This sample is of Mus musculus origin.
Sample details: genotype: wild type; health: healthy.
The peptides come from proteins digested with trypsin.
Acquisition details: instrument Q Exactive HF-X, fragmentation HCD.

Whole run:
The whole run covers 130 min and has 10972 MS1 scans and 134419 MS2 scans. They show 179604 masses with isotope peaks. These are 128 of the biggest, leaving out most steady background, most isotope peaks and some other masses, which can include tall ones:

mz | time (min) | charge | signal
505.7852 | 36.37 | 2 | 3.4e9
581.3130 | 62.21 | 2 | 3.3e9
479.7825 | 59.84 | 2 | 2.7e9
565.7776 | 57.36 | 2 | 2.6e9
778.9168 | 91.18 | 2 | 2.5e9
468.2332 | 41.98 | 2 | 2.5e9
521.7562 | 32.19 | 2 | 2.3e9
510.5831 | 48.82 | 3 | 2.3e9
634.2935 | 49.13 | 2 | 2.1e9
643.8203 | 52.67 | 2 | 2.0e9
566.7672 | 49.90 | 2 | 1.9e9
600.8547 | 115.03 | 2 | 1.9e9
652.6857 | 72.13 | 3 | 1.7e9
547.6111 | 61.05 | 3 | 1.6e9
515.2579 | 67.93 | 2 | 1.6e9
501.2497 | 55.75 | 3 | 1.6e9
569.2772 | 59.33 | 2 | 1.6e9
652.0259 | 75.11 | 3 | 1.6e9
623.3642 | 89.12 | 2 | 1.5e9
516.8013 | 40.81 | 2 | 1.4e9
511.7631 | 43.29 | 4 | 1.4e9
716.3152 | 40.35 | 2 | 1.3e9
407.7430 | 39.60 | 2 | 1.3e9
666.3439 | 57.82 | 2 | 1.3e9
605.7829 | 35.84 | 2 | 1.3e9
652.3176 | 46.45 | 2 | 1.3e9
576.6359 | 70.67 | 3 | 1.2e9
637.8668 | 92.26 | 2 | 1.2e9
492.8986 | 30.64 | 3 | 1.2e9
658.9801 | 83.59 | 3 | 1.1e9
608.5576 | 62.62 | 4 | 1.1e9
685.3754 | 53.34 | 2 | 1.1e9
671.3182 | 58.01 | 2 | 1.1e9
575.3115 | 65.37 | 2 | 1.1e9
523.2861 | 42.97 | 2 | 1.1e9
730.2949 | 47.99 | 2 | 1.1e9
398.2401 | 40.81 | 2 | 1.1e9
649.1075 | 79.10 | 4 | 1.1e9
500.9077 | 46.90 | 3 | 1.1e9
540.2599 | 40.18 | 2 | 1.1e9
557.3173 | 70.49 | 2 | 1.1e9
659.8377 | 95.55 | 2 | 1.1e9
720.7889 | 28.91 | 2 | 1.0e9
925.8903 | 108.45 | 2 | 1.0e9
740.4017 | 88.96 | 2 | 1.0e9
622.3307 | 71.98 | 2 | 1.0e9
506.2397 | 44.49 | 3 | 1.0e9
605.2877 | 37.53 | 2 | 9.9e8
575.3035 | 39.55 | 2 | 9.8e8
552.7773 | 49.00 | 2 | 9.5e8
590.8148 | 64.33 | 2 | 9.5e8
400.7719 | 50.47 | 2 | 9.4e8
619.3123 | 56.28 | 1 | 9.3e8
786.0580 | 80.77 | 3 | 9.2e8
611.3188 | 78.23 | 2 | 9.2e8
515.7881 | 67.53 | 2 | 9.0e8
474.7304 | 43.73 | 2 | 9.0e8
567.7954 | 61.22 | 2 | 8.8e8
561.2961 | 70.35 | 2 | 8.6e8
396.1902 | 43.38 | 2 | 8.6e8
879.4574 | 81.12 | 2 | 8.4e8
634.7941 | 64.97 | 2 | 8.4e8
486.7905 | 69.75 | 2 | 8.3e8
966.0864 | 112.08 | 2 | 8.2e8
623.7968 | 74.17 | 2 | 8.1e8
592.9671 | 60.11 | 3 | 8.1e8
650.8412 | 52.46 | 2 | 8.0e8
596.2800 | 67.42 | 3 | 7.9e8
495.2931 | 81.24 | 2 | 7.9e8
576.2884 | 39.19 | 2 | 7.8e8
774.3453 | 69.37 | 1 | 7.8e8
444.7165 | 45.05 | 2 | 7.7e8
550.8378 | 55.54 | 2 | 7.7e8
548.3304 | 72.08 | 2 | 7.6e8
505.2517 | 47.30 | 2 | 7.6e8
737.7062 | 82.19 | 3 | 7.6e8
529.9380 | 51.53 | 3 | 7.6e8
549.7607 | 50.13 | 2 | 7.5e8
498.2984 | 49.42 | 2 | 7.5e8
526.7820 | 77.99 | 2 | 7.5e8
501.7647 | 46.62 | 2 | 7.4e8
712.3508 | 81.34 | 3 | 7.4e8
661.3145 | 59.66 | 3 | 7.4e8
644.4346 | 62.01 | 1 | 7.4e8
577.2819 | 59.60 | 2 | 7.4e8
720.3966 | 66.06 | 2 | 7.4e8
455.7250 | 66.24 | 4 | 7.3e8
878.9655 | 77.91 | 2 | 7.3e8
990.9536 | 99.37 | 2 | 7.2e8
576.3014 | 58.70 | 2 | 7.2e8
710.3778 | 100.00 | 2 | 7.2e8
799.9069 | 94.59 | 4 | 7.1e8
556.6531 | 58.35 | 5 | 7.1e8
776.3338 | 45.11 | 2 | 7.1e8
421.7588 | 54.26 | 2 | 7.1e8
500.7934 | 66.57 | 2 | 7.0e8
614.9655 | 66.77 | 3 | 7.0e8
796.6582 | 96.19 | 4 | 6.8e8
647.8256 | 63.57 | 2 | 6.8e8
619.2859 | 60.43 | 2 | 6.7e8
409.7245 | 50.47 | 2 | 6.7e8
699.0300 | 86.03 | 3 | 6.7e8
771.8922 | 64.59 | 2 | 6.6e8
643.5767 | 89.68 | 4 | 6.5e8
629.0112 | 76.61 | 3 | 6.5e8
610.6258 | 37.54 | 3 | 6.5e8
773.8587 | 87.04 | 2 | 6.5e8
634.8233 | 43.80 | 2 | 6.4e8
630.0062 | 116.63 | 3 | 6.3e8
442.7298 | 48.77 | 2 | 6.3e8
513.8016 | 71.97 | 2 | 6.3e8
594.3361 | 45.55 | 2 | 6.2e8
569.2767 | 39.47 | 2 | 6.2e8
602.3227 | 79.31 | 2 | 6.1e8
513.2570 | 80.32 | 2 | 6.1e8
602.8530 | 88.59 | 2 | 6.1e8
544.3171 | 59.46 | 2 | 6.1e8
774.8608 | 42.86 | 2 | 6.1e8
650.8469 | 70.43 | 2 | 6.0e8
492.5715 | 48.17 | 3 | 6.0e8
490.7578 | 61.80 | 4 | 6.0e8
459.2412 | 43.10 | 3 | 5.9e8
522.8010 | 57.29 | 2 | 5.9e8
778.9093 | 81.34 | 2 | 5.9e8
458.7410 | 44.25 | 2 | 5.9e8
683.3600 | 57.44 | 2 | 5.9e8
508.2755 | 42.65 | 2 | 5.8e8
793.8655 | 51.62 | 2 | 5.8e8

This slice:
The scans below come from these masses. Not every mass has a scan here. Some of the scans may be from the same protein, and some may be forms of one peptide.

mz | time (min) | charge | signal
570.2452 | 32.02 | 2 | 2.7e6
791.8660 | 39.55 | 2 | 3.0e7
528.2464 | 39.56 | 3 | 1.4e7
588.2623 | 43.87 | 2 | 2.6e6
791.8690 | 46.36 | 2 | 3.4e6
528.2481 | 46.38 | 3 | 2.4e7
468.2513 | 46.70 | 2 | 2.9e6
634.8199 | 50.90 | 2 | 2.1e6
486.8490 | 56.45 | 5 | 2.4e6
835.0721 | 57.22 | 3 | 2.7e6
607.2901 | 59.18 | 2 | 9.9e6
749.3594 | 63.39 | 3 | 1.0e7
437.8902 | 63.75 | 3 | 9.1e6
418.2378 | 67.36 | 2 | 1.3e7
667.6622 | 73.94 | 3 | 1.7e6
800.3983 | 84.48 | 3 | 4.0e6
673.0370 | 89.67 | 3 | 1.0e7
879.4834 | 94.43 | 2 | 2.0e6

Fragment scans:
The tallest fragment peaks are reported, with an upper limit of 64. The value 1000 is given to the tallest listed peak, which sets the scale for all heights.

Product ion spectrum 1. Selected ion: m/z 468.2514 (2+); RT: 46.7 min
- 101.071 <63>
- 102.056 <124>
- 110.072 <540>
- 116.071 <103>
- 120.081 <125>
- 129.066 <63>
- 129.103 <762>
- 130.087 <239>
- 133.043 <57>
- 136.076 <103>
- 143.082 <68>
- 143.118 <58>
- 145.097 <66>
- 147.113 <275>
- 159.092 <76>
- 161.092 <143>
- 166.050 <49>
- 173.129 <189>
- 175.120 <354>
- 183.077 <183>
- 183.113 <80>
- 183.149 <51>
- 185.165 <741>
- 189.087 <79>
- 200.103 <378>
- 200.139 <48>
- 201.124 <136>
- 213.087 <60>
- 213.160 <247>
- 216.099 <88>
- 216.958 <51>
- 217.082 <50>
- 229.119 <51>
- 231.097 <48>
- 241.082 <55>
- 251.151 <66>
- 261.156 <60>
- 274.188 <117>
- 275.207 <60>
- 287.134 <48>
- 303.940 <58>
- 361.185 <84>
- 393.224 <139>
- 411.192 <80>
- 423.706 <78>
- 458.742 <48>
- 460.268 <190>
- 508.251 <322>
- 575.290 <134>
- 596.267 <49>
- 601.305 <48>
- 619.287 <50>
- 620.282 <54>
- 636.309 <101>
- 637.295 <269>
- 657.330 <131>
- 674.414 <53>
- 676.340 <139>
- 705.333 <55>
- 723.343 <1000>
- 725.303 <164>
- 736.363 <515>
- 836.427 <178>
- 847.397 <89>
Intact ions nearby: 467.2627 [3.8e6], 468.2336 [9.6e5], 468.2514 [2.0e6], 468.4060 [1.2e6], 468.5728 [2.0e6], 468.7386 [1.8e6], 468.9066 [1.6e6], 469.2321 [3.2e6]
Rank 1: VLSQFGER
Certainty: very high, 99%
Annotation: y1 (175.120) | y3 (361.185) | y4 (508.251) | y5 (636.309) | y6 (723.343) | y7 (836.427) | b2 (213.160) | y2-17 (287.134) | y5-17 (619.287) | y6-18 (705.333) | a2 (185.165) | Imm-Q (101.071) | Imm-E (102.056) | Imm-F (120.081)

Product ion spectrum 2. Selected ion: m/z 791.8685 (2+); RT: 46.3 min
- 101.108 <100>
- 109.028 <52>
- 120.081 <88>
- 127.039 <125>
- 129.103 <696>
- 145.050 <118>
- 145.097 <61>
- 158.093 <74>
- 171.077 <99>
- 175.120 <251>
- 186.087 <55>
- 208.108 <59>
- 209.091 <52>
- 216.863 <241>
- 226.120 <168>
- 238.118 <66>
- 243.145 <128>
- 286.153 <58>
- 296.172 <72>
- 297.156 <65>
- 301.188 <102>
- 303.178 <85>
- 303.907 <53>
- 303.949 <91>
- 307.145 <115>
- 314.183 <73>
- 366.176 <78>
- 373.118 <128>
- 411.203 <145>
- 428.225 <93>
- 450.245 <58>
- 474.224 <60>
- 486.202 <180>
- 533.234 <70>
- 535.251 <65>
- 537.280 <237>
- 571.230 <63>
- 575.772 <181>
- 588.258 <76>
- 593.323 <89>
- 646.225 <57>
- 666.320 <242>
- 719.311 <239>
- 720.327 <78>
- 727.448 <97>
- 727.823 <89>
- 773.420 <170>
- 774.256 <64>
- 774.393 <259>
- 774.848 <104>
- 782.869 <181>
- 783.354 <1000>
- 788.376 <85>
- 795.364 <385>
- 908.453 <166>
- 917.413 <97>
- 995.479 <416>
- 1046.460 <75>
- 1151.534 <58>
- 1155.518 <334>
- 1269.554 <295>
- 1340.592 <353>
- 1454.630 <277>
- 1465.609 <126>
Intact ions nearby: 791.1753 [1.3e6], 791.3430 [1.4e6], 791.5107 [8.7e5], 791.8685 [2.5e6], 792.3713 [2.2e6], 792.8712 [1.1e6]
Rank 1: KNANC(cam)SIEESFQR
Certainty: very high, 99%
Annotation: y1 (175.120) | y2 (303.178) | y3 (450.245) | y4 (537.280) | y5 (666.320) | y6 (795.364) | y7 (908.453) | y8 (995.479) | y9 (1155.518) | y10 (1269.554) | y11 (1340.592) | y12 (1454.630) | y12(2+) (727.823) | b2 (243.145) | b3 (314.183) | b4 (428.225) | b5 (588.258) | b7 (788.376) | b8 (917.413) | b9 (1046.460) | y1-17 (158.093) | y2-17 (286.153) | y12-17(2+) (719.311) | b2-17 (226.120) | b3-18 (296.172) | b3-17 (297.156) | b4-17 (411.203) | b5-17 (571.230) | a1 (101.108) | precursor-18(2+) (782.869) | precursor-17(2+) (783.354) | int. NA (186.087) | Imm-F (120.081)

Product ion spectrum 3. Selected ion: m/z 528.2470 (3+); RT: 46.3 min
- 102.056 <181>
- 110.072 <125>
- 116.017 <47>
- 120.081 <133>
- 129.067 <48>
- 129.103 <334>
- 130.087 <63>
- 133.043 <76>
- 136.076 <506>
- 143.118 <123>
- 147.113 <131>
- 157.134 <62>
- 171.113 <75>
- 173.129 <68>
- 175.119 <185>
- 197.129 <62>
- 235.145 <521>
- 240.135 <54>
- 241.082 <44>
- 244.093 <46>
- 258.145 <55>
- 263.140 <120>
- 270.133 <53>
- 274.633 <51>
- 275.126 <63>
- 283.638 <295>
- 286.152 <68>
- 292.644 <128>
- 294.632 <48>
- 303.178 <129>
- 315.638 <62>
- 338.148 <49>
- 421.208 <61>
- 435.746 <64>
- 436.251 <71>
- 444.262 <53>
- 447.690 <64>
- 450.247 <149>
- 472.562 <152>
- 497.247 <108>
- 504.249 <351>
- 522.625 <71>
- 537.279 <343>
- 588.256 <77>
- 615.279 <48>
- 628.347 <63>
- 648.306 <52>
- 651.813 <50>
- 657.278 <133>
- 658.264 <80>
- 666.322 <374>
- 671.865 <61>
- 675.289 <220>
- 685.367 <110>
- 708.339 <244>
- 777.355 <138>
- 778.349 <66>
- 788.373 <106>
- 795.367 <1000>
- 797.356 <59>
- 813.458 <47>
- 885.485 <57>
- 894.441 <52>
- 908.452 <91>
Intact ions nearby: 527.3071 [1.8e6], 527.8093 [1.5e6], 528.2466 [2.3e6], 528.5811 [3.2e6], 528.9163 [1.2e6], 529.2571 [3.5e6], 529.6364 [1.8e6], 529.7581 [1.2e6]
Same neutral mass as scan 2, at another charge and at about the same time. The peaks in common include scan 2's b7, y1, y2, y3, y4, y5, y6 and y7.
Rank 1: KNANC(cam)SIEESFQR
Certainty: very high, 99%
Annotation: y1 (175.119) | y2 (303.178) | y3 (450.247) | y4 (537.279) | y5 (666.322) | y6 (795.367) | y7 (908.452) | b5 (588.256) | b5(2+) (294.632) | b6 (675.289) | b6(2+) (338.148) | b7 (788.373) | y2-17 (286.152) | y5-18 (648.306) | y6-18 (777.355) | b6-18 (657.278) | b6-17 (658.264) | Imm-E (102.056) | Imm-F (120.081) | Imm-C(cam) (133.043)

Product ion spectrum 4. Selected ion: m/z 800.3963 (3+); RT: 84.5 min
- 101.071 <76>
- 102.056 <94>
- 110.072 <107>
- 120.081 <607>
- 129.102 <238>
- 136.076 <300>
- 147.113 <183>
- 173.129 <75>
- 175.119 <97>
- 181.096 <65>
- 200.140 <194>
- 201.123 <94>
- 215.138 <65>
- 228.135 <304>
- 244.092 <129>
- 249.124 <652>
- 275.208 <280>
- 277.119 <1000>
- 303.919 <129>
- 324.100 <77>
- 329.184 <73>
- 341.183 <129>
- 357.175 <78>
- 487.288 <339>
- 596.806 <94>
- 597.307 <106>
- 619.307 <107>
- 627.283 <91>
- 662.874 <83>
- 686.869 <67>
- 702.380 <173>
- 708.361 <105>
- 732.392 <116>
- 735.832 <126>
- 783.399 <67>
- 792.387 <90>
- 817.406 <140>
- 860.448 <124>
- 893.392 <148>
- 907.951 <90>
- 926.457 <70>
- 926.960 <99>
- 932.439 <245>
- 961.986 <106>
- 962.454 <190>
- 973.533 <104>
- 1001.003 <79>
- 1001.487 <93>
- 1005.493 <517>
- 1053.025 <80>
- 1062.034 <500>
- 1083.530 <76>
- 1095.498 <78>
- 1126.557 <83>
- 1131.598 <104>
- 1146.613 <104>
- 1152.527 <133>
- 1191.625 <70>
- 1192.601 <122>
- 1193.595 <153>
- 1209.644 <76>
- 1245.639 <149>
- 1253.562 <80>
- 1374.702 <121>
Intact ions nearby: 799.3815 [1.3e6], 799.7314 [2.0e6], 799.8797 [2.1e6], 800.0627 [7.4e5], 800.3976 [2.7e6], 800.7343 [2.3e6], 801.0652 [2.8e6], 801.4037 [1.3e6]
Rank 1: FEISAIRDLTTGYDDSQPDKK
Certainty: very high, 99%
Annotation: y1 (147.113) | y2 (275.208) | y4 (487.288) | y6 (702.380) | y7 (817.406) | y8 (932.439) | y9 (1095.498) | y10 (1152.527) | y11 (1253.562) | y11(2+) (627.283) | y16(2+) (926.457) | y17(2+) (961.986) | y19(2+) (1062.034) | y19(3+) (708.361) | y20(2+) (1126.557) | b2 (277.119) | b10 (1146.613) | y1-18 (129.102) | y19-18(2+) (1053.025) | a2 (249.124) | int. IS-28 (173.129) | int. IS (201.123) | int. LT (215.138) | int. PDK (341.183) | Imm-Q (101.071) | Imm-E (102.056) | Imm-F (120.081) | Imm-Y (136.076) | y16(2+) 13C (926.960)

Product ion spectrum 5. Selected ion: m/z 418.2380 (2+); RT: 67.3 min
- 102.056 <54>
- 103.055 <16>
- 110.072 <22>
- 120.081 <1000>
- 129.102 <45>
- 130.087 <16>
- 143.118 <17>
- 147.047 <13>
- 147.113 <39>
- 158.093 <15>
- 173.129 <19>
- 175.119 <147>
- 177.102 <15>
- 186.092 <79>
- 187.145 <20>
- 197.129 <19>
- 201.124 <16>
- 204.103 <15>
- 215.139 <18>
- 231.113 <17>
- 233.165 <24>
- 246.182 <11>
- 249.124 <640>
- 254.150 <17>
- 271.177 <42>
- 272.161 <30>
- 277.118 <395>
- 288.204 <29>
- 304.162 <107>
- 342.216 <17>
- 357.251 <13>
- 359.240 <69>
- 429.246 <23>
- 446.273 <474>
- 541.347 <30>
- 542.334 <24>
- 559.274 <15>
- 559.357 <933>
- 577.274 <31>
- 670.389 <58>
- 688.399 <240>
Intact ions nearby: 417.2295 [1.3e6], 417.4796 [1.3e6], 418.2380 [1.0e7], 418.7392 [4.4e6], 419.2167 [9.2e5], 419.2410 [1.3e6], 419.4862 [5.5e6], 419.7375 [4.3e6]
Rank 1: FEISAIR
Certainty: very high, 99%
Annotation: y1 (175.119) | y2 (288.204) | y3 (359.240) | y4 (446.273) | y5 (559.357) | y6 (688.399) | b2 (277.118) | y1-17 (158.093) | y2-17 (271.177) | y3-17 (342.216) | y4-17 (429.246) | y5-18 (541.347) | y5-17 (542.334) | y6-18 (670.389) | a2 (249.124) | int. IS-28 (173.129) | int. IS (201.124) | int. ISA-18 (254.150) | int. ISA (272.161) | Imm-E (102.056) | Imm-F (120.081)

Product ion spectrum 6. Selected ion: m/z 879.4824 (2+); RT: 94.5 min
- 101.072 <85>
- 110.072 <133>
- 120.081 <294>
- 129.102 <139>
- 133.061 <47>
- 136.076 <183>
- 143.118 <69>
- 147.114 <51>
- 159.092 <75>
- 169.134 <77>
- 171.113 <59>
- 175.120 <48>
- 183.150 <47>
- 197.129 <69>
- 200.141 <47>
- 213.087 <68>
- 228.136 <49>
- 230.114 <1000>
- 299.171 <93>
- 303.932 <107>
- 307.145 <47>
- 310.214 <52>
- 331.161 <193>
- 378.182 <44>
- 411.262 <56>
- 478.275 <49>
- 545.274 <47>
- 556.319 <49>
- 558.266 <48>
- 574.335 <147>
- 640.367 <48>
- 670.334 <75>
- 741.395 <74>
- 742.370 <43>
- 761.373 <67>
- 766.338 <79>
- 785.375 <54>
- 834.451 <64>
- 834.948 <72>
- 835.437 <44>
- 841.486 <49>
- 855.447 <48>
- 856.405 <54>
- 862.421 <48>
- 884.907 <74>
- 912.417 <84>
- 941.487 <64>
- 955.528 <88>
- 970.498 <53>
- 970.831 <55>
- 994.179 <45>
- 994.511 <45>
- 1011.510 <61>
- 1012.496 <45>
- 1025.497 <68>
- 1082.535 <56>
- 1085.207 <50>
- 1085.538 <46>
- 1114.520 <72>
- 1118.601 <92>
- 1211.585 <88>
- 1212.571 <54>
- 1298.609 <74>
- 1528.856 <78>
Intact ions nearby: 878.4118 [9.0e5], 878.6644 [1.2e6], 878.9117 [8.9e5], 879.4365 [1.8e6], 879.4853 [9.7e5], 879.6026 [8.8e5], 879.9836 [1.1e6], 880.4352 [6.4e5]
Rank 1: GIQKFPGINYPVLTPN
Certainty: very high, 99%
Annotation: y1 (133.061) | y2 (230.114) | y3 (331.161) | y6 (640.367) | b2 (171.113) | b3 (299.171) | b5 (574.335) | b8 (841.486) | b9 (955.528) | b9(2+) (478.275) | b10 (1118.601) | b14 (1528.856) | y2-17 (213.087) | b5-18 (556.319) | a2 (143.118) | int. PV-28 (169.134) | int. PV (197.129) | int. IN-28 (200.141) | int. IN (228.136) | int. PVL (310.214) | int. PVLT (411.262) | int. PGINY (545.274) | Imm-Q (101.072) | Imm-F (120.081) | Imm-Y (136.076)

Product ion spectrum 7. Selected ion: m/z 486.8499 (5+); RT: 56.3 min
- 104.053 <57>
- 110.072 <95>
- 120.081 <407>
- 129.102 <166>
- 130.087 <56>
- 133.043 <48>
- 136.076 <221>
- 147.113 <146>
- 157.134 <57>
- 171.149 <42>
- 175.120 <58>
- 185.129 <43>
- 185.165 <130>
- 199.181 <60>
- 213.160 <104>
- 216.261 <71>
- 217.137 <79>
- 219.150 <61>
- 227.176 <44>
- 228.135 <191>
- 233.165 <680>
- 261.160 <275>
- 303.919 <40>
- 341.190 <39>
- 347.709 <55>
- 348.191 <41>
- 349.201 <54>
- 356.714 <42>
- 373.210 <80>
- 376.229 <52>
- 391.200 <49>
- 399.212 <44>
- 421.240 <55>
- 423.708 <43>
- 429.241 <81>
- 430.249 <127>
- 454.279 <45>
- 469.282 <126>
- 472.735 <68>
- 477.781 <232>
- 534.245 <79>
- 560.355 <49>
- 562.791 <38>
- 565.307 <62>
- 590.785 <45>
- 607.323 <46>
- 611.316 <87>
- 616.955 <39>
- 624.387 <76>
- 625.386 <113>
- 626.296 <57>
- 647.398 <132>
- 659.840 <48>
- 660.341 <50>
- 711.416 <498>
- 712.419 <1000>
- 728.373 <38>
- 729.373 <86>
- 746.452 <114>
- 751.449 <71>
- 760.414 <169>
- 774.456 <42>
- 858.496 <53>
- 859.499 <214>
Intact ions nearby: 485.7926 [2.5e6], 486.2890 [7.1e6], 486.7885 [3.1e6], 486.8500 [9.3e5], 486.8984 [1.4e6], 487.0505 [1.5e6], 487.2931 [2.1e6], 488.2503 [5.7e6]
Rank 1: IKYYAELC(cam)APPGNSDPEHLKK
Certainty: high, 90%
Annotation: y1 (147.113) | y6 (751.449) | y6(2+) (376.229) | y10(2+) (562.791) | y11(2+) (611.316) | y12(2+) (659.840) | y1-18 (129.102) | y1-17 (130.087) | Imm-H (110.072) | Imm-C(cam) (133.043) | Imm-Y (136.076) | y12(2+) 13C (660.341)

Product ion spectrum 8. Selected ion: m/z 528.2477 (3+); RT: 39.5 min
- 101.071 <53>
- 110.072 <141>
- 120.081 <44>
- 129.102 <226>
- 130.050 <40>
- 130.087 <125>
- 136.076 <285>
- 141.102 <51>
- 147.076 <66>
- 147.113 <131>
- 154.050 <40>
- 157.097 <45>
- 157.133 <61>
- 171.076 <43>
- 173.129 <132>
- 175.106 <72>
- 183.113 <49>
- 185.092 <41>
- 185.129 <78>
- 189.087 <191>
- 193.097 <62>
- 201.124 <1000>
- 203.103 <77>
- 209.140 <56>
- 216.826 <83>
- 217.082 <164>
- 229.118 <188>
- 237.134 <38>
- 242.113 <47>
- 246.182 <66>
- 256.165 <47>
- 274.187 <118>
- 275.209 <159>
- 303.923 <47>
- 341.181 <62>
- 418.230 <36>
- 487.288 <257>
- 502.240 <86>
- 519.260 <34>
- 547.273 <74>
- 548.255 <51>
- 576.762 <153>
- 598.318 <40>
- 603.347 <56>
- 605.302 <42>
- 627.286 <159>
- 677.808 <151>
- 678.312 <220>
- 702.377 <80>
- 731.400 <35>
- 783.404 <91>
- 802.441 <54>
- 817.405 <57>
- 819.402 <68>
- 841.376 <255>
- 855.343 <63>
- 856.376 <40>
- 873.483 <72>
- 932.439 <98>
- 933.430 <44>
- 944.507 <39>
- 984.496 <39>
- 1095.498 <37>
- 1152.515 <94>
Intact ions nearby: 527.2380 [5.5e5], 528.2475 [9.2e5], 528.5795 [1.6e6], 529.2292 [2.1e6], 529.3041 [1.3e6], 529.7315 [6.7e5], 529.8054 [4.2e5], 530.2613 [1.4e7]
Compared with scan 4, this peptide measures about 816.45 Da lighter. Recurring here: scan 4's y2, y4, y6, y7, y8, y9, y10 and y11(2+).
Rank 1: DLTTGYDDSQPDKK
Certainty: very high, 99%
Annotation: y1 (147.113) | y2 (275.209) | y4 (487.288) | y6 (702.377) | y7 (817.405) | y8 (932.439) | y9 (1095.498) | y9(2+) (548.255) | y10 (1152.515) | y10(2+) (576.762) | y11(2+) (627.286) | y12(2+) (677.808) | b2 (229.118) | y1-18 (129.102) | y1-17 (130.087) | y5-17 (598.318) | a2 (201.124) | int. TT-28 (175.106) | int. TT-18 (185.092) | int. TT (203.103) | int. PDK (341.181) | Imm-Q (101.071) | Imm-Y (136.076)
Apparently also in the isolation window: SEYMEGDVK, charge 2, m/z 529.23; its peaks: b2 (217.082) | y2 (246.182) | y4 (418.230) | y5 (547.273) | y6 (678.312) | y7 (841.376)

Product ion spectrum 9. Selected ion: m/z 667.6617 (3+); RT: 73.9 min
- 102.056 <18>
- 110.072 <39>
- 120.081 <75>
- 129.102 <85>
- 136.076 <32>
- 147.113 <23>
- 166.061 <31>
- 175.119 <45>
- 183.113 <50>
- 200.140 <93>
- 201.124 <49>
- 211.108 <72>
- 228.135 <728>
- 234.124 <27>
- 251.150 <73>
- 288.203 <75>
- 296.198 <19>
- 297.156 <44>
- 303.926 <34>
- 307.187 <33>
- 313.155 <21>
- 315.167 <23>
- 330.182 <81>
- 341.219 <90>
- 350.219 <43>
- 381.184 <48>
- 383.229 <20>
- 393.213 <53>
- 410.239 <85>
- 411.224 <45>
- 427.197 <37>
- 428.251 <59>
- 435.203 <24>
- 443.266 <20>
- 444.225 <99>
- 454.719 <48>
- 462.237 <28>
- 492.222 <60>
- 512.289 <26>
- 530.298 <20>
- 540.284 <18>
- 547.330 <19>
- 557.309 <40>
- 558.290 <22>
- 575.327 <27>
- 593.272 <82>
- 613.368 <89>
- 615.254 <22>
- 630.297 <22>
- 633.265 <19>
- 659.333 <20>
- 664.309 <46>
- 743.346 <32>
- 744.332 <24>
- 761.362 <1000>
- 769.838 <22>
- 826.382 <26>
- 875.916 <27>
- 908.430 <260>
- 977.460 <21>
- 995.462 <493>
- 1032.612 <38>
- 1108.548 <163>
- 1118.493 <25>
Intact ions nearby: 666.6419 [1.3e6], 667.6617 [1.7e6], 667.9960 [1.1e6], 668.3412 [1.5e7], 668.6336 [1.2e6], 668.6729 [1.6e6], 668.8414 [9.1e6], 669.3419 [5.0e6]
Rank 1: IHVLSGYLMC(cam)SHAEDLR
Certainty: high, 90%
Annotation: y1 (175.119) | y2 (288.203) | y13(2+) (769.838) | y14(2+) (826.382) | y15(2+) (875.916) | b2 (251.150) | b3 (350.219) | Imm-E (102.056) | Imm-H (110.072) | Imm-Y (136.076)
Apparently also in the isolation window: LNISFPATGC(cam)QK, charge 2, m/z 668.34; its peaks: y1 (147.113) | b2 (228.135) | b3 (341.219) | b4 (428.251) | y3 (435.203) | y4 (492.222) | y5 (593.272) | y6 (664.309) | y7 (761.362) | y8 (908.430) | y9 (995.462) | y10 (1108.548)

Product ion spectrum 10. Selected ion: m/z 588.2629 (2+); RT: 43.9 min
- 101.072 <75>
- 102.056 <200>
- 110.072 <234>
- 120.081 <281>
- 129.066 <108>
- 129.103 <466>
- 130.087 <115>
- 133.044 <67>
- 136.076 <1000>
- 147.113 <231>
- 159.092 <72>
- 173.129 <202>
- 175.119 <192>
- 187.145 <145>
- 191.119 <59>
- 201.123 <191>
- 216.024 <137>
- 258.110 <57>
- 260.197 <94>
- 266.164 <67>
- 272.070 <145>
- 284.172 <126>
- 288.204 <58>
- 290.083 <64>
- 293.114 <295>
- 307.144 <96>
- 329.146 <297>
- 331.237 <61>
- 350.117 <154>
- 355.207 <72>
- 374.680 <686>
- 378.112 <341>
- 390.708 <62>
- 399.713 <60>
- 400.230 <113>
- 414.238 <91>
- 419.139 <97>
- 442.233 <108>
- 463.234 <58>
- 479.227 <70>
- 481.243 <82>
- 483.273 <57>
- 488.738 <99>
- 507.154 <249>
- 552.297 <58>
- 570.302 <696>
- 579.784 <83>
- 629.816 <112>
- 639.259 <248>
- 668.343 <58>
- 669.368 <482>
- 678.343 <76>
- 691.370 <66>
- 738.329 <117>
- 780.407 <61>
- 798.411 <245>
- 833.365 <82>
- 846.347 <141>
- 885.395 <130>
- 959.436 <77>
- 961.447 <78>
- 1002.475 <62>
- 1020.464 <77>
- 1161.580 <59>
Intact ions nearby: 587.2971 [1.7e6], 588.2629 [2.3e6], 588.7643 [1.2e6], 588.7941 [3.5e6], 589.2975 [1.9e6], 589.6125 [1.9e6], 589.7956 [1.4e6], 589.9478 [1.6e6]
Rank 1: C(pyrocam)AYEVSQAHK
Certainty: moderate, 75%
Also possible: none of these - very low, 25%
Annotation: y1 (147.113) | y2 (284.172) | y3 (355.207) | y4 (483.273) | y5 (570.302) | y6 (669.368) | y7 (798.411) | y7(2+) (399.713) | y8(2+) (481.243) | b3 (378.112) | b4 (507.154) | y1-18 (129.103) | y1-17 (130.087) | y2-18 (266.164) | y5-18 (552.297) | y7-18 (780.407) | y7-18(2+) (390.708) | a3 (350.117) | int. YE (293.114) | Imm-Q (101.072) | Imm-E (102.056) | Imm-H (110.072) | Imm-Y (136.076)

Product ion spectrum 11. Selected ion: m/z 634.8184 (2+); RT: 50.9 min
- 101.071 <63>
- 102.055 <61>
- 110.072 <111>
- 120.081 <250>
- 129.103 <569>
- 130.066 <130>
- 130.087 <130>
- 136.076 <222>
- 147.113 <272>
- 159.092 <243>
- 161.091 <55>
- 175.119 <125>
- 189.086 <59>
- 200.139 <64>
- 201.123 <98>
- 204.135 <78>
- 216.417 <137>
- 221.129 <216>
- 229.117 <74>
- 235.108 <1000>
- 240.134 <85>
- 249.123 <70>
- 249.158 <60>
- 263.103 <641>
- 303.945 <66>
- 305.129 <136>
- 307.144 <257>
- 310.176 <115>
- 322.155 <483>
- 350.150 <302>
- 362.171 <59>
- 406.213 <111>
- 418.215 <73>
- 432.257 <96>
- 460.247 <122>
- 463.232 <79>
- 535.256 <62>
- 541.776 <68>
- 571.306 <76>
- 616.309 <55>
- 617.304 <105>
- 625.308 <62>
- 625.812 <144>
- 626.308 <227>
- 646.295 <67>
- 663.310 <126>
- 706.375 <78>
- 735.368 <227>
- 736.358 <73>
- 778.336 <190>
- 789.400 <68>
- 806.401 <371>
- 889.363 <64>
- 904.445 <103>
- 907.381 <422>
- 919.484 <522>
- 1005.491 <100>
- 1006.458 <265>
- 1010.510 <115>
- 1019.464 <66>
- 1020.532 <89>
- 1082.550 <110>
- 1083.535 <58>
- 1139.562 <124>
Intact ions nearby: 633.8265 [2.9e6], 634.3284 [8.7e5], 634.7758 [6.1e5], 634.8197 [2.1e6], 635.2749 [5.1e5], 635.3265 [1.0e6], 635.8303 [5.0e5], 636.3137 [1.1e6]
Rank 1: WYLATSDKER
Certainty: very high, 99%
Annotation: y1 (175.119) | y3 (432.257) | y6 (735.368) | y7 (806.401) | y8 (919.484) | y8(2+) (460.247) | y9 (1082.550) | y9(2+) (541.776) | b2 (350.150) | b3 (463.232) | y5-18 (616.309) | b5-18 (617.304) | a2 (322.155) | precursor-18(2+) (625.812) | precursor-17(2+) (626.308) | Imm-E (102.055) | Imm-Y (136.076) | Imm-W (159.092)

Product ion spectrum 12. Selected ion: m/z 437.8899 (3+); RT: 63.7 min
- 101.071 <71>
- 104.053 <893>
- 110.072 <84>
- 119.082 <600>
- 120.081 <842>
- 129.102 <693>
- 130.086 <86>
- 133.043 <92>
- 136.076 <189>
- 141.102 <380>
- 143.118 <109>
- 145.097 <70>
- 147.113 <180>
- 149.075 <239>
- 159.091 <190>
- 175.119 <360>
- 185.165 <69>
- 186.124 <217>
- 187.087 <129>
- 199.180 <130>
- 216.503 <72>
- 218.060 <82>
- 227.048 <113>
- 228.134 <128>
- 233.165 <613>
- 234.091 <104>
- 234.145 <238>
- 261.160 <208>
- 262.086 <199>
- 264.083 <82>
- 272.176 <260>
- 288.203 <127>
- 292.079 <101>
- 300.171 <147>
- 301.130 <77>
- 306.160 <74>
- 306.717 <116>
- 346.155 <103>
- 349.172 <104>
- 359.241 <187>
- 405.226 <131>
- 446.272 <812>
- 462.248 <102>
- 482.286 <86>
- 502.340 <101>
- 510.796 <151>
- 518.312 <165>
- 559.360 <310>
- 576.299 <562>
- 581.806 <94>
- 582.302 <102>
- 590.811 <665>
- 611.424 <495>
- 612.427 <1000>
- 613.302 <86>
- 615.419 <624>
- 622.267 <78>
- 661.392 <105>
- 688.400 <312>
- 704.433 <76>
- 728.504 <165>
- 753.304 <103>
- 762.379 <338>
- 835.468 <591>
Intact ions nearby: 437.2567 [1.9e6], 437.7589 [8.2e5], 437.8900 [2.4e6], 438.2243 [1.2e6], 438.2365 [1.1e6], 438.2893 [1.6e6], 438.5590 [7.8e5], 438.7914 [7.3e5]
Compared with scan 5, the neutral mass is about 476.19 Da heavier. The peaks in common include scan 5's y1, y2, y3, y4, y5 and y6. Shifted by that mass: scan 5's b2 to 753.304 (b6 here).
Rank 1: MC(cam)GKFEISAIR
Certainty: very high, 99%
Annotation: y1 (175.119) | y2 (288.203) | y3 (359.241) | y4 (446.272) | y5 (559.360) | y6 (688.400) | y7 (835.468) | y8(2+) (482.286) | y9(2+) (510.796) | y10(2+) (590.811) | b2 (292.079) | b6 (753.304) | y10-18(2+) (581.806) | y10-17(2+) (582.302) | a2 (264.083) | int. C(cam)GK (346.155) | Imm-M (104.053) | Imm-F (120.081) | Imm-C(cam) (133.043)

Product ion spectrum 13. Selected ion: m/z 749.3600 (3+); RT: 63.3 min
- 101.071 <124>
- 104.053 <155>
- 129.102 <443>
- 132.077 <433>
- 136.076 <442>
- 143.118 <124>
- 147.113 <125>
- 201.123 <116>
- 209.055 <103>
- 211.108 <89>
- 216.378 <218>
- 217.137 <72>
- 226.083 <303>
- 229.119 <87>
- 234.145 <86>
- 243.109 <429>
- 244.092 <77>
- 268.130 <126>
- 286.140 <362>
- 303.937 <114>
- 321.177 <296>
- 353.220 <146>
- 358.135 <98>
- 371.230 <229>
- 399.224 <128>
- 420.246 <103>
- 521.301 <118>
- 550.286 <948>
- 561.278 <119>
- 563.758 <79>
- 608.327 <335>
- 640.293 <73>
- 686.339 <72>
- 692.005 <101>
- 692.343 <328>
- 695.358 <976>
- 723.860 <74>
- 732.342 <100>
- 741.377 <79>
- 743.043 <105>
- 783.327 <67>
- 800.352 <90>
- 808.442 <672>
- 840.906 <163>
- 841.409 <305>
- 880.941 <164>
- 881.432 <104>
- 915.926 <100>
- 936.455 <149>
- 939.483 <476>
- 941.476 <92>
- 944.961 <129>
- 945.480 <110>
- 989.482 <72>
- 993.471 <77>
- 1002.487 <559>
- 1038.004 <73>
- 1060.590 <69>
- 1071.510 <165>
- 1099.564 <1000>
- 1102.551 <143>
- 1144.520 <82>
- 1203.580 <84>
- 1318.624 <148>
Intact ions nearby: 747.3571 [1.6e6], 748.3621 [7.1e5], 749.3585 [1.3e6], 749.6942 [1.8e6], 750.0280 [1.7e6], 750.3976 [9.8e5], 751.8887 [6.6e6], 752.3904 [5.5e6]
Rank 1: NQDQSNLKDTYMLSSTVSSK
Certainty: very high, 99%
Annotation: y1 (147.113) | y2 (234.145) | y3 (321.177) | y4 (420.246) | y5 (521.301) | y6 (608.327) | y7 (695.358) | y8 (808.442) | y9 (939.483) | y10 (1102.551) | y11 (1203.580) | y12 (1318.624) | y13(2+) (723.860) | y16(2+) (880.941) | y17(2+) (944.961) | y18(2+) (1002.487) | b2 (243.109) | b3 (358.135) | b7 (800.352) | b10 (1144.520) | y1-18 (129.102) | y17-17(2+) (936.455) | y18-18(2+) (993.471) | b2-17 (226.083) | b7-17 (783.327) | b10-18(2+) (563.758) | int. LS (201.123) | int. QD (244.092) | Imm-Q (101.071) | Imm-M (104.053) | Imm-Y (136.076)

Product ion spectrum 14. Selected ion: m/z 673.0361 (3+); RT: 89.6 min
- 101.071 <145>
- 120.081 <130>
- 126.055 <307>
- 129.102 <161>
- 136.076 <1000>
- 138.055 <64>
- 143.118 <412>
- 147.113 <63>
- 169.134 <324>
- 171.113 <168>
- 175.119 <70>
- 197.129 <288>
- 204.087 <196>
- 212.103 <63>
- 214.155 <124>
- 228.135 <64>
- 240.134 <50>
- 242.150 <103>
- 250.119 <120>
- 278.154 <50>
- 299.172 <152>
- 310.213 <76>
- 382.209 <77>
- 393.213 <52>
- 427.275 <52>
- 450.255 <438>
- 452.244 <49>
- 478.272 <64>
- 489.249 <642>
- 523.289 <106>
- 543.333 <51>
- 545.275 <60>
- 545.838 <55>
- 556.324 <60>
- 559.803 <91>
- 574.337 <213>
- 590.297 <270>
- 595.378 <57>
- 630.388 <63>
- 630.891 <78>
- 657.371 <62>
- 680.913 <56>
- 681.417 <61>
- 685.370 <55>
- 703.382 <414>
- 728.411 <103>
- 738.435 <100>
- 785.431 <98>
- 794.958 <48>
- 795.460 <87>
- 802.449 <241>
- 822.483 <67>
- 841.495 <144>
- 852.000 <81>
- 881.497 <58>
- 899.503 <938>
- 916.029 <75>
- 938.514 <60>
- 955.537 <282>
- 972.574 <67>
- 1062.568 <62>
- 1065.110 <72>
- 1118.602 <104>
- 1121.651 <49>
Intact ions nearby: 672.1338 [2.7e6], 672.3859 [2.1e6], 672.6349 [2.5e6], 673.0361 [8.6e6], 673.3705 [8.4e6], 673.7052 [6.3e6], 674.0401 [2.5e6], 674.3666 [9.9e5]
Against scan 6, the neutral mass is about 259.14 Da heavier. Shared peaks include scan 6's b2, b3, b5, b8, b9, b9(2+) and b10. Shifted by that mass: that scan's y2 to 489.249 (y4 here), y3 to 590.297 (y5 here), y6 to 899.503 (y8 here).
Rank 1: GIQKFPGINYPVLTPNMK
Certainty: very high, 99%
Annotation: y1 (147.113) | y2 (278.154) | y4 (489.249) | y5 (590.297) | y6 (703.382) | y7 (802.449) | y8 (899.503) | y8(2+) (450.255) | y9 (1062.568) | b2 (171.113) | b3 (299.172) | b5 (574.337) | b7 (728.411) | b8 (841.495) | b9 (955.537) | b9(2+) (478.272) | b10 (1118.602) | b10(2+) (559.803) | y1-18 (129.102) | y6-18 (685.370) | y7-17 (785.431) | y7-17(2+) (393.213) | y8-18 (881.497) | b5-18 (556.324) | b9-17 (938.514) | a2 (143.118) | int. PV-28 (169.134) | int. PV (197.129) | int. PN (212.103) | int. IQ-28 (214.155) | int. IN (228.135) | int. IQ (242.150) | int. PVL (310.213) | int. PGIN (382.209) | int. PGINY (545.275) | Imm-Q (101.071) | Imm-F (120.081) | Imm-Y (136.076)

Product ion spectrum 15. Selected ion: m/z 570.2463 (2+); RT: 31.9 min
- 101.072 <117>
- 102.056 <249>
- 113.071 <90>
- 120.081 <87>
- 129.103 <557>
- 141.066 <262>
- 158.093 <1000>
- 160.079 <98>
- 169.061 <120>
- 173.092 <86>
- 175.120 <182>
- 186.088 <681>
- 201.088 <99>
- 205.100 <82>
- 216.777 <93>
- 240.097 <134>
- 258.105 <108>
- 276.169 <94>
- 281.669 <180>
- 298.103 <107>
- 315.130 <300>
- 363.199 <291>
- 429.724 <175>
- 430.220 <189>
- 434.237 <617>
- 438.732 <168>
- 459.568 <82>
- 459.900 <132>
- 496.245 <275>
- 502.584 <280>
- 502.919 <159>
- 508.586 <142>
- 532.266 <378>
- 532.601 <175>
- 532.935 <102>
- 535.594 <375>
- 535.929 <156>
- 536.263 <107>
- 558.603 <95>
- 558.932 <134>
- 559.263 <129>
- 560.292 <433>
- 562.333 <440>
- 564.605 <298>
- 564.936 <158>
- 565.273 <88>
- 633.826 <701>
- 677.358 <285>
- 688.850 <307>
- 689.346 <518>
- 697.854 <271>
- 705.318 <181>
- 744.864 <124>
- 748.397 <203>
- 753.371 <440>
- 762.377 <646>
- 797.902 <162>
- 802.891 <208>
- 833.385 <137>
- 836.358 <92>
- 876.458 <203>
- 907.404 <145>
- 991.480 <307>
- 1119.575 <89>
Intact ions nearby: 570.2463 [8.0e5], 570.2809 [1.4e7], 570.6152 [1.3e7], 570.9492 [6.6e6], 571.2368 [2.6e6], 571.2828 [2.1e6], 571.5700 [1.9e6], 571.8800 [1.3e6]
Rank 1: MTAMANEESR
Certainty: high, 90%
Annotation: y1 (175.120) | y6 (705.318) | y7 (836.358) | y8 (907.404) | y1-17 (158.093) | a2 (205.100) | Imm-E (102.056)

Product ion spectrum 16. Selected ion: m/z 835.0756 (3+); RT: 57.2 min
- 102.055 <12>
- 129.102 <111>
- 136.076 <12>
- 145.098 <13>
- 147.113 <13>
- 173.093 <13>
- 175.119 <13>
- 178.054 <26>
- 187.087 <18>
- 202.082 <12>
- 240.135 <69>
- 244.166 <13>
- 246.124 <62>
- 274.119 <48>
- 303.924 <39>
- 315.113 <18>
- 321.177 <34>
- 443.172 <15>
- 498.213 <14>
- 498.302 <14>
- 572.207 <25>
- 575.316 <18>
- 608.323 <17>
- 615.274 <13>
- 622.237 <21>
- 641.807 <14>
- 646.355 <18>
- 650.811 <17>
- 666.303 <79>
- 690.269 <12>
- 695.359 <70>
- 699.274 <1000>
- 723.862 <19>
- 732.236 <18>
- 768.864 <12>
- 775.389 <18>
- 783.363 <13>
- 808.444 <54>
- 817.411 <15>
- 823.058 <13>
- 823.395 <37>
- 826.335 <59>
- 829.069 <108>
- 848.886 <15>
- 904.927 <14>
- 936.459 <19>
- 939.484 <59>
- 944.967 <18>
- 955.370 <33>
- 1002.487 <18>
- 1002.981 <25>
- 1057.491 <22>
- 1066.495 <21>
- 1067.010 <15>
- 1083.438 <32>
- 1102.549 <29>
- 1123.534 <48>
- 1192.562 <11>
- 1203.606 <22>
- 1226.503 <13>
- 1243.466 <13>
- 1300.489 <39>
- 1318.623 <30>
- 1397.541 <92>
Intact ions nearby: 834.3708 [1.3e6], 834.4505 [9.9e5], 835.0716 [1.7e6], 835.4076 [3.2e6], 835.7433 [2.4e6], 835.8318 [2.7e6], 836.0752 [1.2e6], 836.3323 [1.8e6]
Against scan 13, this peptide measures about 257.15 Da heavier. Recurring here: scan 13's y7, y8, y9, y10, y12, y13(2+), y17(2+) and y18(2+). Moved by the same mass: that scan's b3 to 615.274 (b5 here), b7 to 1057.491 (b9 here).
Rank 1: EKNQDQSNLKDTYMLSSTVSSK
Certainty: very high, 99%
Annotation: y1 (147.113) | y3 (321.177) | y6 (608.323) | y7 (695.359) | y8 (808.444) | y9 (939.484) | y10 (1102.549) | y12 (1318.623) | y13(2+) (723.862) | y17(2+) (944.967) | y18(2+) (1002.487) | y20(2+) (1123.534) | b5 (615.274) | b9 (1057.491) | b11(2+) (650.811) | b15(2+) (904.927) | y1-18 (129.102) | y17-17(2+) (936.459) | b2-18 (240.135) | b11-18(2+) (641.807) | a1 (102.055) | precursor-18(3+) (829.069) | Imm-Y (136.076) | y18(2+) 13C (1002.981)
Apparently also in the isolation window: SWPGC(cam)QEC(cam)PAC(cam)YR, charge 2, m/z 835.83; its peaks: y1 (175.119) | b2 (274.119) | y3 (498.213) | y5 (666.303) | y6 (826.335) | y8 (1083.438) | y9 (1243.466) | y10 (1300.489) | y11 (1397.541)

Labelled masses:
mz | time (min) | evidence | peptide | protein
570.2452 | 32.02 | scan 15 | MTAMANEESR | Ccdc93
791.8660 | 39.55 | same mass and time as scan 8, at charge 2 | DLTTGYDDSQPDKK | Pgm2
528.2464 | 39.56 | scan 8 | DLTTGYDDSQPDKK | Pgm2
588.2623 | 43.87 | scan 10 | C(pyrocam)AYEVSQAHK (uncertain) | Stxbp3, if the peptide is right
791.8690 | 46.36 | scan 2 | KNANC(cam)SIEESFQR | Hmgcl
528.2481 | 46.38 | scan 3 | KNANC(cam)SIEESFQR | Hmgcl
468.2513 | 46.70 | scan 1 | VLSQFGER | Nisch
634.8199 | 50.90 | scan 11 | WYLATSDKER | Ap1s1
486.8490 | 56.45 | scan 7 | IKYYAELC(cam)APPGNSDPEHLKK | Pgm2
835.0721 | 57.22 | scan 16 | EKNQDQSNLKDTYMLSSTVSSK | Pgm2
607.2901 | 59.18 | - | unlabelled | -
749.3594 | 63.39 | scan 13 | NQDQSNLKDTYMLSSTVSSK | Pgm2
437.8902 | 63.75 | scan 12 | MC(cam)GKFEISAIR | Pgm2
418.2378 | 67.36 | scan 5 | FEISAIR | Pgm2
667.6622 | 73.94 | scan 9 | IHVLSGYLMC(cam)SHAEDLR | Wdr26
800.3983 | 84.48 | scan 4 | FEISAIRDLTTGYDDSQPDKK | Pgm2
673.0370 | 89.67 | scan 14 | GIQKFPGINYPVLTPNMK | Hmgcl
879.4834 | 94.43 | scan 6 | GIQKFPGINYPVLTPN | Hmgcl

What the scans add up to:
- Scans 2, 3, 6 and 14: 3 peptides of Hydroxymethylglutaryl-CoA lyase, mitochondrial (Hmgcl, P38060). These scans cover residues 94-111 and 137-149 of its 325 residues.
- Scans 4, 5, 7, 8, 12, 13 and 16: 7 peptides of Phosphopentomutase (Pgm2, Q7TSV4). These scans cover residues 369-390, 517-541 and 574-594 of its 620 residues.